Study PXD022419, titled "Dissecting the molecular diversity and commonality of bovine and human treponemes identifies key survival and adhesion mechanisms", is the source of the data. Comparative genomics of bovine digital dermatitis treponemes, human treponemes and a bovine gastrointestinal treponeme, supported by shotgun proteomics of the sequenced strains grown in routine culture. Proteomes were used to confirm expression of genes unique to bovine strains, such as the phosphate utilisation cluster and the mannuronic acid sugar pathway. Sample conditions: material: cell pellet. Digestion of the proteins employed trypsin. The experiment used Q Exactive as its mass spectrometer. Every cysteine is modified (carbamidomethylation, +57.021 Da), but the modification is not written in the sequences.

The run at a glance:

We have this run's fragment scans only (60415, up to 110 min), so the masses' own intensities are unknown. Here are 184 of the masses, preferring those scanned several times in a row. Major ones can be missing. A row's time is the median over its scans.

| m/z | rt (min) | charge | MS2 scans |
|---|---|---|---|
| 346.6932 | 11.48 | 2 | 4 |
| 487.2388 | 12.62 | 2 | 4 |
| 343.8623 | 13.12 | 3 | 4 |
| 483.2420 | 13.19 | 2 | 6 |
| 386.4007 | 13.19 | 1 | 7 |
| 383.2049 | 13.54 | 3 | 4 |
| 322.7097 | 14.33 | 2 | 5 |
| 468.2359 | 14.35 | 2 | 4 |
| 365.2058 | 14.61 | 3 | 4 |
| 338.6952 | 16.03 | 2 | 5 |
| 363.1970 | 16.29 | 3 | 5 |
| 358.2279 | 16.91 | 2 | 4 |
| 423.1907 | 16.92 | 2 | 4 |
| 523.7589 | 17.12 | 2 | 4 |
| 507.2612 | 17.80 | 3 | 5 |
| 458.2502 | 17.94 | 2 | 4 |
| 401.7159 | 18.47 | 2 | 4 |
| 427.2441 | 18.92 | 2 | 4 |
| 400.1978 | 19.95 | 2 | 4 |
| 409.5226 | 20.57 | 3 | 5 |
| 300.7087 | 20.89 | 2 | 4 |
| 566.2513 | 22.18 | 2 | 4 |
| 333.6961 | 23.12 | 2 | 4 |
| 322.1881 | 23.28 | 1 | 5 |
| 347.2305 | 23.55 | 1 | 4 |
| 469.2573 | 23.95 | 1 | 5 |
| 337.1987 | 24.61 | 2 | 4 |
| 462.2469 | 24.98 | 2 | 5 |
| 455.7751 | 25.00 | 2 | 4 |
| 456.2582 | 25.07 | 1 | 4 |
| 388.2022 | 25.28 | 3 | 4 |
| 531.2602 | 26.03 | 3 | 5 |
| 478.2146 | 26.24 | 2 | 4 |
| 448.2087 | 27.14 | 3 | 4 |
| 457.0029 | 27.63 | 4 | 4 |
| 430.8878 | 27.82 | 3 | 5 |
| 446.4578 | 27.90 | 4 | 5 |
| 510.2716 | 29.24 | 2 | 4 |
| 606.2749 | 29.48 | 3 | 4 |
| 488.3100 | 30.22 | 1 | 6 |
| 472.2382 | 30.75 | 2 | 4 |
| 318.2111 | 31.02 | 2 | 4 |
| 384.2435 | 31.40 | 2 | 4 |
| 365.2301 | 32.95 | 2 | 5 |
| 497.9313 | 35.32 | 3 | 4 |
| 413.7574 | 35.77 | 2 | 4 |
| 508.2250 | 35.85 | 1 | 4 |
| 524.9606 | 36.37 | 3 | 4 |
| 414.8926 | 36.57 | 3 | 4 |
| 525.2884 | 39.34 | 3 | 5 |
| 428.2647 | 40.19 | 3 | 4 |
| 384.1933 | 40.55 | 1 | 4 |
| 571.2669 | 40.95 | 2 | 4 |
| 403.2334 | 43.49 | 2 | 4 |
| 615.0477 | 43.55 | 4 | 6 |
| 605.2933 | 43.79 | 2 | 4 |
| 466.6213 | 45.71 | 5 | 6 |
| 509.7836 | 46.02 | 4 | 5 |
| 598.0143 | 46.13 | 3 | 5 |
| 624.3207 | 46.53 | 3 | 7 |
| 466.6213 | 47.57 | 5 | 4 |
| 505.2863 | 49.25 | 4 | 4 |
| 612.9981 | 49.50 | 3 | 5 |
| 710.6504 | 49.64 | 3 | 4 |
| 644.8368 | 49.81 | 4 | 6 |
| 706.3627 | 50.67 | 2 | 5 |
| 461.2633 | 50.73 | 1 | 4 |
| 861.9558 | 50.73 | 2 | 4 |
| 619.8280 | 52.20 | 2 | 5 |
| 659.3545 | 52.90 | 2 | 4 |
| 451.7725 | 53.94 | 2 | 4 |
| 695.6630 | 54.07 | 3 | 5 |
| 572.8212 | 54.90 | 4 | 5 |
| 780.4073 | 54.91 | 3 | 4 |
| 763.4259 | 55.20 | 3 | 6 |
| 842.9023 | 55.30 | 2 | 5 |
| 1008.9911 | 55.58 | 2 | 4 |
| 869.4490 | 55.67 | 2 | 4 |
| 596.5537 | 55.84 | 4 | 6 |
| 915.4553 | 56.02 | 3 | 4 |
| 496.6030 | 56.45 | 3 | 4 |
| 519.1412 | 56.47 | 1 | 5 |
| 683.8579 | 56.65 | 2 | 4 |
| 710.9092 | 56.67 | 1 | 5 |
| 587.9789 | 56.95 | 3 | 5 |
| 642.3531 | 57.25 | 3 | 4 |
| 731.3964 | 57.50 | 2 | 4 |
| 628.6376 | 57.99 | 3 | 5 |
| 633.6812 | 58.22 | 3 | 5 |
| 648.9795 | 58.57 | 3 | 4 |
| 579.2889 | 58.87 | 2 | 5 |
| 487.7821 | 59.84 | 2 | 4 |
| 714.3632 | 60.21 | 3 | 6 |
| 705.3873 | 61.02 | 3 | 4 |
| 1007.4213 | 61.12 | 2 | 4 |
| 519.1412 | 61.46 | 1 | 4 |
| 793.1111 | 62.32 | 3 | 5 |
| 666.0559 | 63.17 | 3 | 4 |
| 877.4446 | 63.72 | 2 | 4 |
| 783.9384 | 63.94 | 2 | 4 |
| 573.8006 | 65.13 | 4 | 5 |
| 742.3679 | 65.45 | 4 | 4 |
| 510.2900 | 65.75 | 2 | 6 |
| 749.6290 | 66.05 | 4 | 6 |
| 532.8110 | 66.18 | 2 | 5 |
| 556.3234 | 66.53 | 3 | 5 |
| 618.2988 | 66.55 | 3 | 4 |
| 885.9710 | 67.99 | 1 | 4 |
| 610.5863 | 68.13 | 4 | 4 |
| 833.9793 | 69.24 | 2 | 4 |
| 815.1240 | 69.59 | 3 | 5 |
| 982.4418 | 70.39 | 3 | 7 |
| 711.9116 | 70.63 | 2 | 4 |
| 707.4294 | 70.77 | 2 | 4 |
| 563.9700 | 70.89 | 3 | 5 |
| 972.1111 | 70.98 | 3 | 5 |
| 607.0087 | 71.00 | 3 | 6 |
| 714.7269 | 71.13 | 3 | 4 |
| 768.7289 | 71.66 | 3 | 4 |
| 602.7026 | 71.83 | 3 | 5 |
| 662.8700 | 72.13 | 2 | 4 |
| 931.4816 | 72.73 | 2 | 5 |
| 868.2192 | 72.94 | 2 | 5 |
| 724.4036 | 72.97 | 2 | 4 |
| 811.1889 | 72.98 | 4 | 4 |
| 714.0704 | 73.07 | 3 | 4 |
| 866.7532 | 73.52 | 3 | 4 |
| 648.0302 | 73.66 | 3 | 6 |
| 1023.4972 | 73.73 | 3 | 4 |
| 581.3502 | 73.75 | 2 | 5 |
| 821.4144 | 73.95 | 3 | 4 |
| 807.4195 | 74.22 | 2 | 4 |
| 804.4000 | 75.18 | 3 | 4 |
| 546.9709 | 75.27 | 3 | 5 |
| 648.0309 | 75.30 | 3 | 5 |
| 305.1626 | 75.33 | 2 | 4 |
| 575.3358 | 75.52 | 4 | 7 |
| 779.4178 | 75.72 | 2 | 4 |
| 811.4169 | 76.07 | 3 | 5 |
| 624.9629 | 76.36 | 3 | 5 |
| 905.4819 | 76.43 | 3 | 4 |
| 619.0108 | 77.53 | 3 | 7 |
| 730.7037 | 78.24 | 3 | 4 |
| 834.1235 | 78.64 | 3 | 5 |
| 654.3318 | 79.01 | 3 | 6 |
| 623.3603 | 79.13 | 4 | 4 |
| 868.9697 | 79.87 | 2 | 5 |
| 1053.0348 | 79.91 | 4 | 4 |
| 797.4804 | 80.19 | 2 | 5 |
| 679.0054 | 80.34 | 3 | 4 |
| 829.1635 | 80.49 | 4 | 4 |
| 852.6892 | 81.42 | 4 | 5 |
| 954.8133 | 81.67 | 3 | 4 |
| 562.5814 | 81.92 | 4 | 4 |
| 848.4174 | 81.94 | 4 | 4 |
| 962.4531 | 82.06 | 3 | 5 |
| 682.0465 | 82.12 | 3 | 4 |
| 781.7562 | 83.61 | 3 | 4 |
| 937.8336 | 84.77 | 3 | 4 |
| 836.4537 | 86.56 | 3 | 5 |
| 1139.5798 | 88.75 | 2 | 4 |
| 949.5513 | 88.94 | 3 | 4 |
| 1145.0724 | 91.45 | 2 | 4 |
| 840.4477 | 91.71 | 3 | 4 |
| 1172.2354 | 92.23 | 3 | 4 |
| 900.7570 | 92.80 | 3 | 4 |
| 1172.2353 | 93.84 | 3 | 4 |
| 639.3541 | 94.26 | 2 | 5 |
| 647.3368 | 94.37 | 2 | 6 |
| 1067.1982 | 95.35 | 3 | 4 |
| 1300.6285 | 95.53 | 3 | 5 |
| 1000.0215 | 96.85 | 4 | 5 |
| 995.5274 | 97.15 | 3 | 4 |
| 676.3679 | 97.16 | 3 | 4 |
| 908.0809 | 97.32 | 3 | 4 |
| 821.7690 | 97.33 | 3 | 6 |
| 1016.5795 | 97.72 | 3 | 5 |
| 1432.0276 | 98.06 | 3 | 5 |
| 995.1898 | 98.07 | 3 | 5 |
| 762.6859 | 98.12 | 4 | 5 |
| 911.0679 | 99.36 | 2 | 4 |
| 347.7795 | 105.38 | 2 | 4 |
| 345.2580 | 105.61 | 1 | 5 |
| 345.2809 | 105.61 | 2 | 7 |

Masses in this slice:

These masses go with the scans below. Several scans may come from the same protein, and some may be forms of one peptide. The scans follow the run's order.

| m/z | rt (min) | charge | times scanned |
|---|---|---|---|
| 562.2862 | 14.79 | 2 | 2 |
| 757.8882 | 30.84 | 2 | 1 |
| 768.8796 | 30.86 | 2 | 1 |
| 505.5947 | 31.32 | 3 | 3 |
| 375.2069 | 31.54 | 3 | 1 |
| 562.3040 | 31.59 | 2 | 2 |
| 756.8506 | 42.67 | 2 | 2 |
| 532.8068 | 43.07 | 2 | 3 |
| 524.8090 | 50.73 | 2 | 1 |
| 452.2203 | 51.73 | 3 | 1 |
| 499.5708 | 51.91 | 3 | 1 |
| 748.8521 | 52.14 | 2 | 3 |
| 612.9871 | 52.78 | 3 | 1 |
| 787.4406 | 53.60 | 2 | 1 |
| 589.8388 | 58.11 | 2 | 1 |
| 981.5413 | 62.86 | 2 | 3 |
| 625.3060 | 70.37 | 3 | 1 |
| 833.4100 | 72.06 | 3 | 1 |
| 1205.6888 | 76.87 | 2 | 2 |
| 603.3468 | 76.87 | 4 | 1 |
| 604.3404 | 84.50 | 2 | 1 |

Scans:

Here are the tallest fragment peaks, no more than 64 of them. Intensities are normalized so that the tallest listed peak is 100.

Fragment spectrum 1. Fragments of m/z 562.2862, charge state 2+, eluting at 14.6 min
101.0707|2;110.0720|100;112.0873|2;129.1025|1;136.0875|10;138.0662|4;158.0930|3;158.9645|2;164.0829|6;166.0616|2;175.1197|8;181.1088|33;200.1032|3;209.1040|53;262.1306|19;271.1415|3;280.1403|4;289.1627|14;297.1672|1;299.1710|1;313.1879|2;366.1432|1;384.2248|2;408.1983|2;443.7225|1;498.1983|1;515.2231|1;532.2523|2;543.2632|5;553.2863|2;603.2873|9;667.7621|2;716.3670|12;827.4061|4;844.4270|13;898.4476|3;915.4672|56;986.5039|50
Candidate sequences:
1. HAAQLANENR (secure, 99%)
Fragment assignments: 101.0707 [Imm-Q], 110.0720 [Imm-H], 112.0873 [Imm-R-NH3], 158.0930 [y1-NH3], 175.1197 [y1], 181.1088 [a2], 200.1032 [internal AQ], 209.1040 [b2], 262.1306 [b3-H2O], 271.1415 [internal AAQ], 280.1403 [b3], 289.1627 [y2], 299.1710 [internal LAN], 313.1879 [internal AQL], 384.2248 [internal AAQL], 408.1983 [b4], 515.2231 [y4-NH3], 532.2523 [y4], 553.2863 [precursor-H2O++], 603.2873 [y5], 716.3670 [y6], 827.4061 [y7-NH3], 844.4270 [y7], 898.4476 [y8-NH3], 915.4672 [y8], 986.5039 [y9]

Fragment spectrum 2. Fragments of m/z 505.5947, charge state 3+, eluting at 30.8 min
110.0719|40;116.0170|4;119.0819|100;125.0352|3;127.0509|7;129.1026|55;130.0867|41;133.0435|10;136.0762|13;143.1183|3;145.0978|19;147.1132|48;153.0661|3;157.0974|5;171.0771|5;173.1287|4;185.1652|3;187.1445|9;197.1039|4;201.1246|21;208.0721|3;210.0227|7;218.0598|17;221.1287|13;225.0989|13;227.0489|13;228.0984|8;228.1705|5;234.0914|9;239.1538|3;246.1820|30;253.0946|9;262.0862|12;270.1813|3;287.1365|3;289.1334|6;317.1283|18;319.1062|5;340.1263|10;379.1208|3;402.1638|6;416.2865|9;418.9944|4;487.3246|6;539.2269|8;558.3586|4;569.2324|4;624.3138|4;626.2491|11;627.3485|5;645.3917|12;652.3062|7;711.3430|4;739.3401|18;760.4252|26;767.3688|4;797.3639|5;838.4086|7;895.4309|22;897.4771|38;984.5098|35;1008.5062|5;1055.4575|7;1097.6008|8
Candidate sequences:
1. TCGVISHDSAAGIVK (secure, 99%)
Fragment assignments: 110.0719 [Imm-H], 129.1026 [y1-H2O], 130.0867 [y1-NH3], 133.0435 [Imm-C(cam)], 147.1132 [y1], 228.1705 [y2-H2O], 234.0914 [a2], 246.1820 [y2], 262.0862 [b2], 270.1813 [internal GVI], 287.1365 [internal SAAG], 317.1283 [internal CGV], 319.1062 [b3], 340.1263 [internal SHD], 416.2865 [y4], 487.3246 [y5], 558.3586 [y6], 627.3485 [y13++], 645.3917 [y7], 760.4252 [y8], 897.4771 [y9], 984.5098 [y10], 1097.6008 [y11]

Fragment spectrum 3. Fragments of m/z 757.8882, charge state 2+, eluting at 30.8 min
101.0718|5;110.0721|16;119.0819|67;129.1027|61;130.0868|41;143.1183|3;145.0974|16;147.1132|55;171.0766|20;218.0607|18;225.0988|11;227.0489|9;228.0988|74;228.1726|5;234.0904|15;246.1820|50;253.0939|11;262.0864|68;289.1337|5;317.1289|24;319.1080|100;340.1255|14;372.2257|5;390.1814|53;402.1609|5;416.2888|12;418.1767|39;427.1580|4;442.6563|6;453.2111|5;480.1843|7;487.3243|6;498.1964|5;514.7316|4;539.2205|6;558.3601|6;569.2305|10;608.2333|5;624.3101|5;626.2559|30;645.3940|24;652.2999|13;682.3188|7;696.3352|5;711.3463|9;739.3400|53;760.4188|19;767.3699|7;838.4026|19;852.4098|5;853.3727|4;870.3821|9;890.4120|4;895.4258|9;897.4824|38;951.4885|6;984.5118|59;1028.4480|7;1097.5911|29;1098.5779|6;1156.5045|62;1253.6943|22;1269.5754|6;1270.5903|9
The same neutral mass as scan 2, at another charge and at about the same time. Recurring here: that scan's y4, y5, y6, y7, y8, y9, y10 and y11.
Candidate sequences:
1. TCGVISHDSAAGIVK (secure, 99%)
Fragment assignments: 110.0721 [Imm-H], 129.1027 [y1-H2O], 130.0868 [y1-NH3], 147.1132 [y1], 218.0607 [internal CG], 225.0988 [internal SH], 228.1726 [y2-H2O], 234.0904 [a2], 246.1820 [y2], 253.0939 [internal HD], 262.0864 [b2], 317.1289 [internal CGV], 319.1080 [b3], 340.1255 [internal SHD], 390.1814 [a4], 416.2888 [y4], 418.1767 [b4], 427.1580 [internal SHDS], 453.2111 [internal ISHD], 487.3243 [y5], 514.7316 [b10++], 558.3601 [y6], 645.3940 [y7], 760.4188 [y8], 870.3821 [b8], 897.4824 [y9], 984.5118 [y10], 1028.4480 [b10], 1097.5911 [y11], 1156.5045 [b12], 1253.6943 [y13]

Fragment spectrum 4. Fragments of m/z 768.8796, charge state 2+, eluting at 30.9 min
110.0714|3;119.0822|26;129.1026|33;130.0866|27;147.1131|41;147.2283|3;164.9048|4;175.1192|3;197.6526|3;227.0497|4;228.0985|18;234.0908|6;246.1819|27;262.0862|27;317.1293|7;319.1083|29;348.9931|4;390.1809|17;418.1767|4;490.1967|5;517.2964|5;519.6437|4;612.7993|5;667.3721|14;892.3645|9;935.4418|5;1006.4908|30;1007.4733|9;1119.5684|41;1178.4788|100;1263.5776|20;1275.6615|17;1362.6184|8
Against scan 2, the neutral mass is about 21.98 Da heavier. Shared peaks include that scan's b2, b3, y1 and y2. Shifted by that mass: scan 2's y10 to 1006.4908, y11 to 1119.5684.
Candidate sequences:
1. TCGVISHDSAAGIVK, carrying a sodium ion in place of a proton (+21.982 Da) at an undetermined site (probable, 90%)
Fragment assignments: 110.0714 [Imm-H], 129.1026 [y1-H2O], 130.0866 [y1-NH3], 147.1131 [y1], 234.0908 [a2], 246.1819 [y2], 262.0862 [b2], 317.1293 [internal CGV], 319.1083 [b3], 390.1809 [a4], 418.1767 [b4], 490.1967 [b9++], 892.3645 [b8], 1006.4908 [y10], 1119.5684 [y11], 1178.4788 [b12], 1275.6615 [y13]

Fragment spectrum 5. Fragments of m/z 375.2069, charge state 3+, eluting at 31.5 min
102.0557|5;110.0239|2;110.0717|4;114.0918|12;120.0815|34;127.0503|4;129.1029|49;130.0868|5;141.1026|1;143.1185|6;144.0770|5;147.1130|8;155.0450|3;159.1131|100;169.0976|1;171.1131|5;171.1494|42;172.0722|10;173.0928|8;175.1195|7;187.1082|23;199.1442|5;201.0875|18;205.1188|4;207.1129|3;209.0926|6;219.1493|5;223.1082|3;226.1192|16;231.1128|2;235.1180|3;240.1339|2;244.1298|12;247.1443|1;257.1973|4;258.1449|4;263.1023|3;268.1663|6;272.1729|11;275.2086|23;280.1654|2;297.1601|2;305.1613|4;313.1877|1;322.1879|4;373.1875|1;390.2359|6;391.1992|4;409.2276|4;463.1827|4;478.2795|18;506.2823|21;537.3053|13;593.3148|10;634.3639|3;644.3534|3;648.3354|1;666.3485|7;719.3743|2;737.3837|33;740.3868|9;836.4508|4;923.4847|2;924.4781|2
Candidate sequences:
1. NGIVFSPHPR (secure, 99%)
Fragment assignments: 110.0717 [Imm-H], 120.0815 [Imm-F], 144.0770 [a2], 155.0450 [b2-NH3], 172.0722 [b2], 175.1195 [y1], 205.1188 [y3++], 272.1729 [y2], 297.1601 [y5++], 409.2276 [y3], 506.2823 [y4], 593.3148 [y5], 740.3868 [y6]
Probable co-eluting peptide: VVSVAEFDKK, charge 3, m/z 374.55; its peaks: 147.1130 [y1], 199.1442 [b2], 275.2086 [y2], 390.2359 [y3], 537.3053 [y4], 666.3485 [y5], 737.3837 [y6], 836.4508 [y7], 923.4847 [y8]

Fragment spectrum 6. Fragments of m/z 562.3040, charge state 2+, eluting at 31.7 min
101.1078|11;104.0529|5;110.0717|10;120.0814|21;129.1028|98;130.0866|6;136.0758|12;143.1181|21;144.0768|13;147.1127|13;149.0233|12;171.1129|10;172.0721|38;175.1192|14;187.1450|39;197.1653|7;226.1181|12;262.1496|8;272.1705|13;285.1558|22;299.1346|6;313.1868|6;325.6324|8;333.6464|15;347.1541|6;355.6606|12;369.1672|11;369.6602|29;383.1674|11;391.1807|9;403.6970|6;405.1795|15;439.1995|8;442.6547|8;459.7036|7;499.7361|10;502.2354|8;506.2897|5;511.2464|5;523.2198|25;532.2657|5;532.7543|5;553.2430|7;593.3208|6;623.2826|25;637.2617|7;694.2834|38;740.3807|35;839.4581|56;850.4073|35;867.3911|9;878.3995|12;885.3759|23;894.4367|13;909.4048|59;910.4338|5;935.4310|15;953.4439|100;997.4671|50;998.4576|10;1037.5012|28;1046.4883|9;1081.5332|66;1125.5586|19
The same neutral mass as scan 5, in a different charge state and at about the same time. Recurring here: scan 5's b2, y1, y2, y4, y5 and y6.
Candidate sequences:
1. NGIVFSPHPR (secure, 99%)
Fragment assignments: 110.0717 [Imm-H], 120.0814 [Imm-F], 144.0768 [a2], 172.0721 [b2], 175.1192 [y1], 272.1705 [y2], 285.1558 [b3], 506.2897 [y4], 593.3208 [y5], 740.3807 [y6], 839.4581 [y7]

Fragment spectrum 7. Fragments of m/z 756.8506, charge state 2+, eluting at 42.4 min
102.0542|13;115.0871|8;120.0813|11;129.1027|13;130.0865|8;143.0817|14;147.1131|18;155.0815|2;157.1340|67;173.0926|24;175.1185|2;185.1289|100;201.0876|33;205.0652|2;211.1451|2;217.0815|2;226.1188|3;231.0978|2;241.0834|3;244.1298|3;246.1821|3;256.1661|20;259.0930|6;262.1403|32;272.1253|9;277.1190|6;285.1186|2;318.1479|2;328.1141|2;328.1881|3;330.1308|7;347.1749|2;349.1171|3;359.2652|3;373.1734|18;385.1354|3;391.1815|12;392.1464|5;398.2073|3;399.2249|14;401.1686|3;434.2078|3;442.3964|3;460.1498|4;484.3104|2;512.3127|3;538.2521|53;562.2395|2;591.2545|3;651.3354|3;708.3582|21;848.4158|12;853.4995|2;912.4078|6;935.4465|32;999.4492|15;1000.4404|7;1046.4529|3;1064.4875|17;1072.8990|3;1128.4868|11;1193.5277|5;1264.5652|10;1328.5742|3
Candidate sequences:
1. LAAEESGM[+15.9949]GIFEDK (secure, 99%)
Fragment assignments: 102.0542 [Imm-E], 115.0871 [internal AA-CO], 120.0813 [Imm-F], 129.1027 [y1-H2O], 130.0865 [y1-NH3], 143.0817 [internal AA], 147.1131 [y1], 157.1340 [a2], 173.0926 [internal AE-CO], 185.1289 [b2], 201.0876 [internal AE], 205.0652 [internal GM[+15.9949]], 217.0815 [internal ES], 231.0978 [internal EE-CO], 241.0834 [internal EE-H2O], 244.1298 [y2-H2O], 256.1661 [b3], 259.0930 [internal EE], 262.1403 [y2], 272.1253 [internal AAE], 277.1190 [internal FE], 318.1479 [internal M[+15.9949]GI], 330.1308 [internal AEE], 349.1171 [internal SGM[+15.9949]G], 373.1734 [y3-H2O], 391.1815 [y3], 392.1464 [internal FED], 401.1686 [internal AAEE], 538.2521 [y4], 651.3354 [y5], 708.3582 [y6], 848.4158 [y8-CH4SO], 912.4078 [y8], 935.4465 [y9-CH4SO], 999.4492 [y9], 1064.4875 [y10-CH4SO], 1128.4868 [y10], 1193.5277 [y11-CH4SO], 1264.5652 [y12-CH4SO], 1328.5742 [y12]

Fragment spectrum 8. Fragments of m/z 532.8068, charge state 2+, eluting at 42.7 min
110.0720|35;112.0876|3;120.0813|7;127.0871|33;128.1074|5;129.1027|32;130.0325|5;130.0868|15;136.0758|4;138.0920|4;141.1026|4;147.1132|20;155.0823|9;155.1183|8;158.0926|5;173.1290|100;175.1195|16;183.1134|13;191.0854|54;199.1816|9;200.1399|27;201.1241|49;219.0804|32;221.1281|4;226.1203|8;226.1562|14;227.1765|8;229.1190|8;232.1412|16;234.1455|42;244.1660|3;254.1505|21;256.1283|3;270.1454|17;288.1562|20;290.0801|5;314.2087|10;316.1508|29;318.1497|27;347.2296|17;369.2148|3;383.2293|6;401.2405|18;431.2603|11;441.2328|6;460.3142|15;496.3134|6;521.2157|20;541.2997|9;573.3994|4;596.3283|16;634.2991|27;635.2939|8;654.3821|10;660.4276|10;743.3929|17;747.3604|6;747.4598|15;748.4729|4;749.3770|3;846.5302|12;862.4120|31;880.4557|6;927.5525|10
Candidate sequences:
1. M[+15.9949]AVSSILLSK (secure, 99%)
Fragment assignments: 129.1027 [y1-H2O], 130.0868 [y1-NH3], 147.1132 [y1], 155.0823 [b2-CH4SO], 191.0854 [a2], 219.0804 [b2], 234.1455 [y2], 254.1505 [b3-CH4SO], 270.1454 [internal SSI-H2O], 288.1562 [internal SSI], 314.2087 [internal SIL], 318.1497 [b3], 347.2296 [y3], 401.2405 [internal SSIL], 460.3142 [y4], 541.2997 [b6-CH4SO], 573.3994 [y5], 654.3821 [b7-CH4SO], 660.4276 [y6], 747.4598 [y7], 846.5302 [y8]

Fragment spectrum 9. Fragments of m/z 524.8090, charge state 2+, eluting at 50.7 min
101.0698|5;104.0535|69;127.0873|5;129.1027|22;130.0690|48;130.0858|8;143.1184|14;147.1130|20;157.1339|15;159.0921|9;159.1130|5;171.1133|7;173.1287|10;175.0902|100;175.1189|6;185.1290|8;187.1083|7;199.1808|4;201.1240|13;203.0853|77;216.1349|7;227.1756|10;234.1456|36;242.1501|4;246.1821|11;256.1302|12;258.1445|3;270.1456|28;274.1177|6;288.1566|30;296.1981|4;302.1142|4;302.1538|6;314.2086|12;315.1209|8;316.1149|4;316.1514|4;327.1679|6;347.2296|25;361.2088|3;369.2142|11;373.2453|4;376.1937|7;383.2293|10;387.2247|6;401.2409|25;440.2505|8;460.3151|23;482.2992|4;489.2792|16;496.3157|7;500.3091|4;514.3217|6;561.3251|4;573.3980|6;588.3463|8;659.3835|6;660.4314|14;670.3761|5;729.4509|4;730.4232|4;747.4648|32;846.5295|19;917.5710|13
Relative to scan 8, this peptide measures about 16.00 Da lighter. Shared peaks include that scan's y1, y2, y3, y4, y5, y6, y7 and y8. Shifted by that mass: scan 8's b2 to 203.0853, b3 to 302.1538.
Candidate sequences:
1. MAVSSILLSK (secure, 99%)
Fragment assignments: 104.0535 [Imm-M], 129.1027 [y1-H2O], 130.0858 [y1-NH3], 143.1184 [internal AV-CO], 147.1130 [y1], 159.1130 [internal VS-CO], 171.1133 [internal AV], 173.1287 [internal SI-CO], 175.0902 [a2], 187.1083 [internal VS], 199.1808 [internal IL-CO], 201.1240 [internal SI], 203.0853 [b2], 216.1349 [y2-H2O], 227.1756 [internal IL], 234.1456 [y2], 258.1445 [internal AVS], 270.1456 [internal SSI-H2O], 288.1566 [internal SSI], 296.1981 [internal SIL-H2O], 302.1538 [b3], 314.2086 [internal SIL], 347.2296 [y3], 387.2247 [internal VSSI], 401.2409 [internal SSIL], 460.3151 [y4], 573.3980 [y5], 660.4314 [y6], 729.4509 [y7-H2O], 747.4648 [y7], 846.5295 [y8], 917.5710 [y9]
Probable co-eluting peptide: IKDEALVAAAVLSNR, charge 3, m/z 523.97; its peaks: 175.1189 [y1], 376.1937 [y3], 489.2792 [y4], 588.3463 [y5], 659.3835 [y6], 670.3761 [b6], 730.4232 [y7]

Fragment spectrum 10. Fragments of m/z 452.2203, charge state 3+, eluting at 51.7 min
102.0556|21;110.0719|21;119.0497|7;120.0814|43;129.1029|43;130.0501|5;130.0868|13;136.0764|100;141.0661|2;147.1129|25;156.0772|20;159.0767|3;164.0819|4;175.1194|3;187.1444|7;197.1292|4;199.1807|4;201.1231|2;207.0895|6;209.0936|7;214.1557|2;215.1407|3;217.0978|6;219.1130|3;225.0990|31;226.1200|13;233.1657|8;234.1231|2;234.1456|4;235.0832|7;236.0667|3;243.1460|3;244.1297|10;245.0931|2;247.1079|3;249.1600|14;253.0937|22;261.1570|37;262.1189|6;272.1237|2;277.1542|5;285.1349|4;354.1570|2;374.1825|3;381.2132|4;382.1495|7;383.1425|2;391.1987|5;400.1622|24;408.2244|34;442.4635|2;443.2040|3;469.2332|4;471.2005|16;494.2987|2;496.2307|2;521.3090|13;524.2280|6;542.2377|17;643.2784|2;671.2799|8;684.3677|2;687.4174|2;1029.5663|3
Candidate sequences:
1. N[+0.9840]HFAAEYIFNK (secure, 99%)
Fragment assignments: 102.0556 [Imm-E], 110.0719 [Imm-H], 120.0814 [Imm-F], 129.1029 [y1-H2O], 130.0868 [y1-NH3], 136.0764 [Imm-Y], 147.1129 [y1], 219.1130 [internal FA], 225.0990 [a2], 234.1231 [internal FN-CO], 235.0832 [b2-H2O], 236.0667 [b2-NH3], 243.1460 [y2-H2O], 244.1297 [y2-NH3], 249.1600 [internal YI-CO], 253.0937 [b2], 261.1570 [y2], 262.1189 [internal FN], 272.1237 [internal AAE], 277.1542 [internal YI], 285.1349 [internal HF], 382.1495 [b3-H2O], 391.1987 [y3-NH3], 400.1622 [b3], 408.2244 [y3], 443.2040 [a4], 471.2005 [b4], 521.3090 [y4], 524.2280 [b5-H2O], 542.2377 [b5], 671.2799 [b6], 684.3677 [y5]

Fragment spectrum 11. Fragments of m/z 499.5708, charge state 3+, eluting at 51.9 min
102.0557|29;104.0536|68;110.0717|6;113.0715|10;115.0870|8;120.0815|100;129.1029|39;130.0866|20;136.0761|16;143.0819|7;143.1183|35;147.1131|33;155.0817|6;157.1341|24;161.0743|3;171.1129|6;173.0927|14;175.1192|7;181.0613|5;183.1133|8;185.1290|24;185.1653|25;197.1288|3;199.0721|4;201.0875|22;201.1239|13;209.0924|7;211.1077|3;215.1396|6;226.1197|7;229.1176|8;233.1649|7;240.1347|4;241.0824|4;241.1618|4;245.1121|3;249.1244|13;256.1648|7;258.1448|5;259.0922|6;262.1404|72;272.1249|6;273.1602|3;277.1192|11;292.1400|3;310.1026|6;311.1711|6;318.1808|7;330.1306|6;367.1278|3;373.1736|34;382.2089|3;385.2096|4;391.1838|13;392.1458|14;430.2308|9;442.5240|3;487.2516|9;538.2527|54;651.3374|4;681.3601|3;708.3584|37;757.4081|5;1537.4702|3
Relative to scan 7, this peptide measures about 16.00 Da lighter. The peaks in common include scan 7's b2, b3, y1, y2, y3, y4, y5 and y6.
Candidate sequences:
1. LAAEESGMGIFEDK (secure, 99%)
Fragment assignments: 102.0557 [Imm-E], 104.0536 [Imm-M], 115.0870 [internal AA-CO], 120.0815 [Imm-F], 129.1029 [y1-H2O], 130.0866 [y1-NH3], 143.0819 [internal AA], 143.1183 [internal GI-CO], 147.1131 [y1], 157.1341 [a2], 171.1129 [internal GI], 173.0927 [internal AE-CO], 185.1290 [b2], 201.0875 [internal AE], 241.0824 [internal EE-H2O], 245.1121 [y2-NH3], 249.1244 [internal FE-CO], 256.1648 [b3], 259.0922 [internal EE], 262.1404 [y2], 272.1249 [internal AAE], 277.1192 [internal FE], 318.1808 [internal GIF], 330.1306 [internal AEE], 373.1736 [y3-H2O], 385.2096 [b4], 391.1838 [y3], 392.1458 [internal FED], 538.2527 [y4], 651.3374 [y5], 708.3584 [y6]

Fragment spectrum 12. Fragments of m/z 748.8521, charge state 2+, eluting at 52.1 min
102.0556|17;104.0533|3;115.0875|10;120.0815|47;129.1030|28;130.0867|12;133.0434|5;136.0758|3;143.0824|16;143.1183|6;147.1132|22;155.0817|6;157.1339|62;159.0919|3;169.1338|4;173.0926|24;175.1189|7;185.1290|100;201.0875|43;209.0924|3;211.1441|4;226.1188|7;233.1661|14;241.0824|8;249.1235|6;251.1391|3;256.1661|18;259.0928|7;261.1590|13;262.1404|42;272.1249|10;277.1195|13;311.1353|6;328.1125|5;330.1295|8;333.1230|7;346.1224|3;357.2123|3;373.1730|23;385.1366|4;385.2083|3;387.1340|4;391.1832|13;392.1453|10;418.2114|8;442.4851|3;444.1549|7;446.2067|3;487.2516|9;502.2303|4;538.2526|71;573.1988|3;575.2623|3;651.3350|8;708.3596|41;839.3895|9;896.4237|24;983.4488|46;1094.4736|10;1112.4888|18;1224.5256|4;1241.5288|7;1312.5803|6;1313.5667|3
The same neutral mass as scan 11, at another charge and at about the same time. The peaks in common include scan 11's b3, b4, y1, y2, y3, y4, y5 and y6.
Candidate sequences:
1. LAAEESGMGIFEDK (secure, 99%)
Fragment assignments: 102.0556 [Imm-E], 104.0533 [Imm-M], 115.0875 [internal AA-CO], 120.0815 [Imm-F], 129.1030 [y1-H2O], 130.0867 [y1-NH3], 143.0824 [internal AA], 147.1132 [y1], 157.1339 [a2], 173.0926 [internal AE-CO], 185.1290 [b2], 201.0875 [internal AE], 233.1661 [internal IF-CO], 241.0824 [internal EE-H2O], 249.1235 [internal FE-CO], 256.1661 [b3], 259.0928 [internal EE], 261.1590 [internal IF], 262.1404 [y2], 272.1249 [internal AAE], 277.1195 [internal FE], 328.1125 [internal EES-H2O], 330.1295 [internal AEE], 333.1230 [internal SGMG], 346.1224 [internal EES], 357.2123 [a4], 373.1730 [y3-H2O], 385.2083 [b4], 391.1832 [y3], 392.1453 [internal FED], 538.2526 [y4], 651.3350 [y5], 708.3596 [y6], 839.3895 [y7], 896.4237 [y8], 983.4488 [y9], 1094.4736 [y10-H2O], 1112.4888 [y10], 1224.5256 [y11-NH3], 1241.5288 [y11], 1312.5803 [y12]

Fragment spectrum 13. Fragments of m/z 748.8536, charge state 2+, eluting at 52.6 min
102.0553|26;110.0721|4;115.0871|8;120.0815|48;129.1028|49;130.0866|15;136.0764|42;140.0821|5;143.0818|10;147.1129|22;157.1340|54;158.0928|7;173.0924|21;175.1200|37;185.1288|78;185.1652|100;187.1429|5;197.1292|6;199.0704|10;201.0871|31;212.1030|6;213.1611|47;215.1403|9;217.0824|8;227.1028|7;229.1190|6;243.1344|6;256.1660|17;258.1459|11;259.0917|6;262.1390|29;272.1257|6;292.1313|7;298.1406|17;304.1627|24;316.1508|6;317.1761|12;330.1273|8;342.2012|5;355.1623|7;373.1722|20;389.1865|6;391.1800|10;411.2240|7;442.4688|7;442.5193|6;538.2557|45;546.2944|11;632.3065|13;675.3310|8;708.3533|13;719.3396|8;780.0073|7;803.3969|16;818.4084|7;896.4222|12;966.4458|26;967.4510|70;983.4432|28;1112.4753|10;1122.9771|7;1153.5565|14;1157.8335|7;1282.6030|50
Same neutral mass as scan 11, in a different charge state. The peaks in common include that scan's b2, b3, y1, y2, y3, y4 and y6.
Candidate sequences:
1. LAAEESGMGIFEDK (secure, 99%)
Fragment assignments: 102.0553 [Imm-E], 120.0815 [Imm-F], 129.1028 [y1-H2O], 130.0866 [y1-NH3], 147.1129 [y1], 157.1340 [a2], 185.1288 [b2], 256.1660 [b3], 262.1390 [y2], 272.1257 [internal AAE], 330.1273 [internal AEE], 373.1722 [y3-H2O], 391.1800 [y3], 538.2557 [y4], 708.3533 [y6], 896.4222 [y8], 983.4432 [y9], 1112.4753 [y10]

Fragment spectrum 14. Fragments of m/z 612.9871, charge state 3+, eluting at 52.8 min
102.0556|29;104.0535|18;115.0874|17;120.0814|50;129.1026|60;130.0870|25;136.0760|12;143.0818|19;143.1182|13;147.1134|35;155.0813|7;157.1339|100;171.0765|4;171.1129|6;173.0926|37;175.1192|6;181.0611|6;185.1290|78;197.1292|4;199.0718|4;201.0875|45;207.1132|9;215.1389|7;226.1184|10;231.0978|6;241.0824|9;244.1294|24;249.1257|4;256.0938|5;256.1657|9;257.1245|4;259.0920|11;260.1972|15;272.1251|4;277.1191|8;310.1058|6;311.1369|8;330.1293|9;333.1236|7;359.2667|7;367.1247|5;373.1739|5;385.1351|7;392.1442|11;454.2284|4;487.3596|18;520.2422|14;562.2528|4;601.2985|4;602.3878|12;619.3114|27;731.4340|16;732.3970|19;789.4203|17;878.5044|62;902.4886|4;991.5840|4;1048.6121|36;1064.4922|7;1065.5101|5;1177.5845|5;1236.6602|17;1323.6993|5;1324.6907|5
Against scan 13, the neutral mass is about 340.25 Da heavier. Recurring here: that scan's b2, b3 and y1. Shifted by that mass: that scan's y2 to 602.3878 (y5 here), y3 to 731.4340 (y6 here), y4 to 878.5044 (y7 here), y6 to 1048.6121 (y9 here), y8 to 1236.6602 (y11 here).
Candidate sequences:
1. LAAEESGMGIFEDKVIK (secure, 99%)
Fragment assignments: 102.0556 [Imm-E], 104.0535 [Imm-M], 115.0874 [internal AA-CO], 120.0814 [Imm-F], 129.1026 [y1-H2O], 130.0870 [y1-NH3], 143.0818 [internal AA], 143.1182 [internal GI-CO], 147.1134 [y1], 157.1339 [a2], 171.1129 [internal GI], 173.0926 [internal AE-CO], 185.1290 [b2], 201.0875 [internal AE], 231.0978 [internal EE-CO], 241.0824 [internal EE-H2O], 244.1294 [internal DK], 249.1257 [internal FE-CO], 256.1657 [b3], 259.0920 [internal EE], 260.1972 [y2], 272.1251 [internal AAE], 277.1191 [internal FE], 330.1293 [internal AEE], 333.1236 [internal SGMG], 359.2667 [y3], 373.1739 [internal EDK], 392.1442 [internal FED], 487.3596 [y4], 520.2422 [internal FEDK], 602.3878 [y5], 731.4340 [y6], 878.5044 [y7], 991.5840 [y8], 1048.6121 [y9], 1236.6602 [y11], 1323.6993 [y12]

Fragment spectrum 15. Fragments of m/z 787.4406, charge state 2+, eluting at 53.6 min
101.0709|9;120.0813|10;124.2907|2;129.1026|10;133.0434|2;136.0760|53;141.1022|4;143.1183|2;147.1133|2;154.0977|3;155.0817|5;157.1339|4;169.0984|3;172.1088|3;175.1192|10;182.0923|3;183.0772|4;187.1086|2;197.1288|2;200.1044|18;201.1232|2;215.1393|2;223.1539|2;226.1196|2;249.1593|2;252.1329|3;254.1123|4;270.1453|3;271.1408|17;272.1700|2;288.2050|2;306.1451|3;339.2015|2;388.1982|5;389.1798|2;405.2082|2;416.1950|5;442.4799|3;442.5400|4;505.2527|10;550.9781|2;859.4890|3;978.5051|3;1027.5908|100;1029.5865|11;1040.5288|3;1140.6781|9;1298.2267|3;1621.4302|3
Candidate sequences:
1. QAAYLPATVSVANIR (secure, 99%)
Fragment assignments: 101.0709 [a1], 136.0760 [Imm-Y], 141.1022 [internal PA-CO], 169.0984 [internal PA], 172.1088 [a2], 175.1192 [y1], 182.0923 [b2-H2O], 183.0772 [b2-NH3], 187.1086 [internal VS], 200.1044 [b2], 201.1232 [internal TV], 252.1329 [internal PAT-H2O], 254.1123 [b3-NH3], 270.1453 [internal PAT], 271.1408 [b3], 288.2050 [y2], 306.1451 [internal AAY], 416.1950 [b4-H2O], 1027.5908 [y10], 1140.6781 [y11]

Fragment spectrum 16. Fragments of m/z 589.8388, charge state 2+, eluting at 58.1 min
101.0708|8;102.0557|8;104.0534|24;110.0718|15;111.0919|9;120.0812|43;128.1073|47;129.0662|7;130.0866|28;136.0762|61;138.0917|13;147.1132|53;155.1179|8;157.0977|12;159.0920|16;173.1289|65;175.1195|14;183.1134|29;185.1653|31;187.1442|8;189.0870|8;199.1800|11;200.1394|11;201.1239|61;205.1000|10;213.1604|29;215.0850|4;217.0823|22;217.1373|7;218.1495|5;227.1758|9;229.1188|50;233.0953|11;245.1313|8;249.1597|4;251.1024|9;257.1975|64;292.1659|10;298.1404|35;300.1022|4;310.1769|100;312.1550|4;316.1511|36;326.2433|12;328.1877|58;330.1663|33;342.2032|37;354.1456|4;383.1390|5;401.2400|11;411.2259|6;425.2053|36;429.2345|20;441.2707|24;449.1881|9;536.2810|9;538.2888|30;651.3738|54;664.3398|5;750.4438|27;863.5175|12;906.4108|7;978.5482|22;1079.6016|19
Candidate sequences:
1. VTDLVLLDYK (secure, 99%)
Fragment assignments: 130.0866 [y1-NH3], 136.0762 [Imm-Y], 147.1132 [y1], 173.1289 [a2], 183.1134 [b2-H2O], 185.1653 [internal LV-CO], 189.0870 [internal TD-CO], 199.1800 [internal LL-CO], 201.1239 [b2], 213.1604 [internal LV], 217.0823 [internal TD], 227.1758 [internal LL], 229.1188 [internal DL], 292.1659 [y2-H2O], 298.1404 [b3-H2O], 310.1769 [y2], 312.1550 [internal TDL-H2O], 316.1511 [b3], 326.2433 [internal LVL], 328.1877 [internal DLV], 330.1663 [internal TDL], 342.2032 [internal LLD], 401.2400 [a4], 411.2259 [b4-H2O], 425.2053 [y3], 429.2345 [b4], 441.2707 [internal DLVL], 538.2888 [y4], 651.3738 [y5], 750.4438 [y6], 978.5482 [y8], 1079.6016 [y9]

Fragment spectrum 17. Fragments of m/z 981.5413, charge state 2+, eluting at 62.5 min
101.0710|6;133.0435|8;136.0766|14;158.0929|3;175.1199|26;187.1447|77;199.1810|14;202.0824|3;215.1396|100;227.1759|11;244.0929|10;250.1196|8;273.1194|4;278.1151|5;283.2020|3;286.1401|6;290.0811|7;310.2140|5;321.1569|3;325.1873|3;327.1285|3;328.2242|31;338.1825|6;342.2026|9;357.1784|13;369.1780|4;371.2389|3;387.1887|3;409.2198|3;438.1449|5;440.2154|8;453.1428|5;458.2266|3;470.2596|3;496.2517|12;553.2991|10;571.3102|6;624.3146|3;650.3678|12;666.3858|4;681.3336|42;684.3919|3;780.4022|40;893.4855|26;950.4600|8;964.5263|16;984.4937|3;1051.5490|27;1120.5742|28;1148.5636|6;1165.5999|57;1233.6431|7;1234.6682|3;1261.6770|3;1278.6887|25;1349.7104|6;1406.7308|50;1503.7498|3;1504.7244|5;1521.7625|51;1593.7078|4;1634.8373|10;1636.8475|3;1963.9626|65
Candidate sequences:
1. TIIIDGALNSAIVGQSAYR (secure, 99%)
Fragment assignments: 101.0710 [Imm-Q], 136.0766 [Imm-Y], 158.0929 [y1-NH3], 175.1199 [y1], 187.1447 [a2], 199.1810 [internal II-CO], 202.0824 [internal NS], 215.1396 [b2], 227.1759 [internal II], 244.0929 [internal DGA], 273.1194 [internal NSA], 286.1401 [internal IDG], 310.2140 [b3-H2O], 321.1569 [y2-NH3], 328.2242 [b3], 338.1825 [y2], 342.2026 [internal IID], 357.1784 [internal IDGA], 409.2198 [y3], 496.2517 [y4], 624.3146 [y5], 666.3858 [b7-H2O], 681.3336 [y6], 684.3919 [b7], 780.4022 [y7], 893.4855 [y8], 964.5263 [y9], 1051.5490 [y10], 1148.5636 [y11-NH3], 1165.5999 [y11], 1261.6770 [y12-NH3], 1278.6887 [y12], 1349.7104 [y13], 1406.7308 [y14], 1503.7498 [y15-H2O], 1504.7244 [y15-NH3], 1521.7625 [y15], 1634.8373 [y16]

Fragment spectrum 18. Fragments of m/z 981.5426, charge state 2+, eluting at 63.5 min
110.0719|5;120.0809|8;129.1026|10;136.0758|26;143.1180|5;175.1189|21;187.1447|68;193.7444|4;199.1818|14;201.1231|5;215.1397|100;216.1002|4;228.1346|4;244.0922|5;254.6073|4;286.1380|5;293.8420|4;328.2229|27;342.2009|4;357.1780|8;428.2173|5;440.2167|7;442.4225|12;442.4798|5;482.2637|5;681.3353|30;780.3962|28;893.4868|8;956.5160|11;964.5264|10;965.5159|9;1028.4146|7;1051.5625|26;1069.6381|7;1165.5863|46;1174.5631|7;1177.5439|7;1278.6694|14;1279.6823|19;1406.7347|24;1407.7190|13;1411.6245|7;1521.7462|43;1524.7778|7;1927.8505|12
Same precursor as scan 17. The peaks in common include that scan's y7, y8, y9, y10, y11, y12, y14 and y15.
Candidate sequences:
1. TIIIDGALNSAIVGQSAYR (secure, 99%)
Fragment assignments: 136.0758 [Imm-Y], 175.1189 [y1], 187.1447 [a2], 215.1397 [b2], 228.1346 [internal LN], 244.0922 [internal DGA], 286.1380 [internal IDG], 328.2229 [b3], 342.2009 [internal IID], 357.1780 [internal IDGA], 681.3353 [y6], 780.3962 [y7], 893.4868 [y8], 964.5264 [y9], 1051.5625 [y10], 1165.5863 [y11], 1278.6694 [y12], 1279.6823 [y12 isotope], 1406.7347 [y14], 1521.7462 [y15]

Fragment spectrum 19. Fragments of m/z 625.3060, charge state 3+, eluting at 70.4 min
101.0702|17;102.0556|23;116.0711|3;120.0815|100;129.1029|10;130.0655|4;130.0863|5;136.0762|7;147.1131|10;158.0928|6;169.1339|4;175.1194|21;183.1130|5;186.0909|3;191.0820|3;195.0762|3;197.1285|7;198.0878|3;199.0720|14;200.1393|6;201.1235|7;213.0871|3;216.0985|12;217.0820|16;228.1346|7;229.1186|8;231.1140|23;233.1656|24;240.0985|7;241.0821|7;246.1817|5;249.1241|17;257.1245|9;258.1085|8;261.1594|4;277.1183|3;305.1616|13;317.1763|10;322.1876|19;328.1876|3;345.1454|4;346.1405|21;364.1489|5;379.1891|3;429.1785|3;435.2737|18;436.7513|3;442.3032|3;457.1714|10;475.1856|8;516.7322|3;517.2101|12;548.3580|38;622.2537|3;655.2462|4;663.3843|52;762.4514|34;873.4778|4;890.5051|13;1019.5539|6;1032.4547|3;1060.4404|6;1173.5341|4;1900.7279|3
Candidate sequences:
1. EFSEFSQEQVDLIFR (secure, 99%)
Fragment assignments: 101.0702 [Imm-Q], 102.0556 [a1], 120.0815 [Imm-F], 158.0928 [y1-NH3], 175.1194 [y1], 198.0878 [internal SQ-H2O], 199.0720 [internal SE-H2O], 200.1393 [internal QV-CO], 201.1235 [internal DL-CO], 216.0985 [internal SQ], 217.0820 [internal SE], 228.1346 [internal QV], 229.1186 [internal DL], 233.1656 [internal IF-CO], 240.0985 [internal QE-H2O], 249.1241 [a2], 258.1085 [internal QE], 261.1594 [internal IF], 277.1183 [b2], 305.1616 [y2-NH3], 322.1876 [y2], 328.1876 [internal VDL], 346.1405 [b3-H2O], 364.1489 [b3], 435.2737 [y3], 436.7513 [y7-H2O++], 475.1856 [b4-H2O], 548.3580 [y4], 622.2537 [b5-H2O], 663.3843 [y5], 762.4514 [y6], 873.4778 [y7-NH3], 890.5051 [y7], 1019.5539 [y8]

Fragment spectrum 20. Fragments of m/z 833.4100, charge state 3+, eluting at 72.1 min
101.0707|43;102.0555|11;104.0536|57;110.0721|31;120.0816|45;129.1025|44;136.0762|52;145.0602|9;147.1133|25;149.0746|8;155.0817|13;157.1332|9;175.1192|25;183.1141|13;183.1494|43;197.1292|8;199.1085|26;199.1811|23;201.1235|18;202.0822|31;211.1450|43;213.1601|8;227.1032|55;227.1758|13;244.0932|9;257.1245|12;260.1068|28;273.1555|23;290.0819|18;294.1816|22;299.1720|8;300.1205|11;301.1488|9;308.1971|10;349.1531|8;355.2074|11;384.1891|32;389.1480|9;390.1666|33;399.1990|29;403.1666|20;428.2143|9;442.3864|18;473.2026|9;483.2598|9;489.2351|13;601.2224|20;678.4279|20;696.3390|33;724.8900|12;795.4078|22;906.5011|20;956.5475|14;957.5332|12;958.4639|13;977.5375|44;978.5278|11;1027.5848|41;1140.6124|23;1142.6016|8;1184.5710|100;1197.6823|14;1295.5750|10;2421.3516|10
Candidate sequences:
1. SGGVTVTGGEPLMQPEYVCELFK (probable, 90%)
Fragment assignments: 101.0707 [Imm-Q], 102.0555 [Imm-E], 104.0536 [Imm-M], 120.0816 [Imm-F], 129.1025 [y1-H2O], 136.0762 [Imm-Y], 145.0602 [b2], 147.1133 [y1], 202.0822 [b3], 244.0932 [internal GGE], 273.1555 [a4], 294.1816 [y2], 301.1488 [b4], 384.1891 [b5-H2O], 389.1480 [internal VCE], 390.1666 [internal PEY], 403.1666 [internal CEL], 483.2598 [b6-H2O], 489.2351 [internal PEYV], 696.3390 [y5], 795.4078 [y6], 958.4639 [y7], 1184.5710 [y9]
Probable co-eluting peptide: GAAIDVFDMEPPIPSDYPLLHAK, charge 3, m/z 832.76; its peaks: 355.2074 [y3], 428.2143 [b5], 678.4279 [y6], 1140.6124 [y10]

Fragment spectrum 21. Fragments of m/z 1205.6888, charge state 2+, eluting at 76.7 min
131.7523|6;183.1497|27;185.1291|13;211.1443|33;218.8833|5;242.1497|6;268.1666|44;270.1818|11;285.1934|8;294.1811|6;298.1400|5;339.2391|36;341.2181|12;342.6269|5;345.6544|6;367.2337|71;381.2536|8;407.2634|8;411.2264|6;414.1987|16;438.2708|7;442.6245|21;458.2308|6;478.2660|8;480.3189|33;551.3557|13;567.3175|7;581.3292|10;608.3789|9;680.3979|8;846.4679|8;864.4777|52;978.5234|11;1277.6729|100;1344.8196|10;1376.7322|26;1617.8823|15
Candidate sequences:
1. IAEPLGVIAGIVPTTNPTSTAIFK (probable, 90%)
Fragment assignments: 185.1291 [b2], 242.1497 [internal IAG], 268.1666 [internal PLG], 270.1818 [internal LGV], 294.1811 [y2], 298.1400 [internal AEP], 341.2181 [internal GVIA], 367.2337 [internal PLGV], 407.2634 [y3], 411.2264 [b4], 414.1987 [internal PTTN], 480.3189 [internal PLGVI], 551.3557 [internal PLGVIA], 581.3292 [b6], 680.3979 [b7], 846.4679 [y8-H2O], 864.4777 [y8], 978.5234 [y9], 1277.6729 [y12], 1376.7322 [y13], 1617.8823 [y16]

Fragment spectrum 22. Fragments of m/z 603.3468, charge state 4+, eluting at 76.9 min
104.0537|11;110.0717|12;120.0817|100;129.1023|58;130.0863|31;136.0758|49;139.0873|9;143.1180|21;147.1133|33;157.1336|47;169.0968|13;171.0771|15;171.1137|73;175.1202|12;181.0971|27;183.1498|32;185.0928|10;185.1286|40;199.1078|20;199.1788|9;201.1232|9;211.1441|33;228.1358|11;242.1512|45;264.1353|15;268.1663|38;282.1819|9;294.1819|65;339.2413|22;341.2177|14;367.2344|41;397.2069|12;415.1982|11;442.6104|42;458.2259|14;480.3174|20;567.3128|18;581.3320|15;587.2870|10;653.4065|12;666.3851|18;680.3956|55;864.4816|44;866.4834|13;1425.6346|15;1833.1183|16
The same neutral mass as scan 21, at another charge and at about the same time. Recurring here: scan 21's b2, b6, b7, y2 and y8.
Candidate sequences:
1. IAEPLGVIAGIVPTTNPTSTAIFK (probable, 90%)
Fragment assignments: 120.0817 [Imm-F], 129.1023 [y1-H2O], 130.0863 [y1-NH3], 147.1133 [y1], 157.1336 [a2], 185.1286 [b2], 242.1512 [internal IAG], 268.1663 [internal PLG], 294.1819 [y2], 341.2177 [internal GVIA], 367.2344 [internal PLGV], 397.2069 [internal EPLG], 458.2259 [internal PTSTA], 480.3174 [internal PLGVI], 581.3320 [b6], 666.3851 [y6], 680.3956 [b7], 864.4816 [y8]

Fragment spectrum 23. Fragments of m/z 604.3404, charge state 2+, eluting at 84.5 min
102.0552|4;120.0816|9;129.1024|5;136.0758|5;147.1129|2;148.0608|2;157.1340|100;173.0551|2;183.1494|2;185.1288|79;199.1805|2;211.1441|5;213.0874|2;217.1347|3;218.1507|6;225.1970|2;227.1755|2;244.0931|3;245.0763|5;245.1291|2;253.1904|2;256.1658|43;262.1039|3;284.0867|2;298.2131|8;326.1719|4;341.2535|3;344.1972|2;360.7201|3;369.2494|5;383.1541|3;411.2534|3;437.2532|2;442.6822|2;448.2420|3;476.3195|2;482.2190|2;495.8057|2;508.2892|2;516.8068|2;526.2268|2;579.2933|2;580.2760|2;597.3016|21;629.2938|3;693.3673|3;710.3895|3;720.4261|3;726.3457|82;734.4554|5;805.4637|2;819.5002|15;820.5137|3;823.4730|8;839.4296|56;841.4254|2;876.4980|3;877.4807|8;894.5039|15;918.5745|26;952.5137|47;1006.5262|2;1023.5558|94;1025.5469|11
Candidate sequences: no confident match

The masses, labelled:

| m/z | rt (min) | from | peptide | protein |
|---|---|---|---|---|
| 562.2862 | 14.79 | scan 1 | HAAQLANENR | adhE |
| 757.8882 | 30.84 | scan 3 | TCGVISHDSAAGIVK | adhE |
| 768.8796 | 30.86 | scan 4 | TCGVISHDSAAGIVK and a sodium ion in place of a proton (+21.982 Da), position not fixed by the fragments | adhE |
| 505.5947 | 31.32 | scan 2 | TCGVISHDSAAGIVK | adhE |
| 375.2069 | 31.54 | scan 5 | NGIVFSPHPR | adhE |
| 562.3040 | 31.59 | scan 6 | NGIVFSPHPR | adhE |
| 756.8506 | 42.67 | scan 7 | LAAEESGM[+15.9949]GIFEDK | adhE |
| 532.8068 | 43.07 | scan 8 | M[+15.9949]AVSSILLSK | adhE |
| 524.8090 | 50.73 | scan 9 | MAVSSILLSK | adhE |
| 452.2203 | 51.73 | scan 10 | N[+0.9840]HFAAEYIFNK | adhE |
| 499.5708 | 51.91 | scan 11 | LAAEESGMGIFEDK | adhE |
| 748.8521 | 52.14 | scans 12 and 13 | LAAEESGMGIFEDK | adhE |
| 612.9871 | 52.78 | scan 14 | LAAEESGMGIFEDKVIK | adhE |
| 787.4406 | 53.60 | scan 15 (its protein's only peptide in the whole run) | QAAYLPATVSVANIR | Lipoprotein (A0A0B7GQ35) (rests on one peptide) |
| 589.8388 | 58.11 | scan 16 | VTDLVLLDYK | pflA |
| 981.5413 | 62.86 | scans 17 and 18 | TIIIDGALNSAIVGQSAYR | adhE |
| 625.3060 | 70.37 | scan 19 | EFSEFSQEQVDLIFR | adhE |
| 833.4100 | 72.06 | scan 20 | SGGVTVTGGEPLMQPEYVCELFK | pflA |
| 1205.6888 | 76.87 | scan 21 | IAEPLGVIAGIVPTTNPTSTAIFK | adhE |
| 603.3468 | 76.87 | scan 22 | IAEPLGVIAGIVPTTNPTSTAIFK | adhE |
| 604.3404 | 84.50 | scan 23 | not assigned | - |

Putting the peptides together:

- Scans 1, 2, 3, 4, 5, 6, 7, 8, 9, 10, 11, 12, 13, 14, 17, 18, 19, 21 and 22: 10 peptides of Aldehyde-alcohol dehydrogenase (adhE, A0A0B7H3C5, Treponema phagedenis). These scans cover residues 22-46, 52-79, 85-123, 132-141, 229-238 and 285-303 of its 884 residues.
- Scans 16 and 20: 2 peptides of Pyruvate formate-lyase-activating enzyme (pflA, A0A0B7GWK3, Treponema phagedenis). These scans cover residues 67-89 and 117-126 of its 239 residues.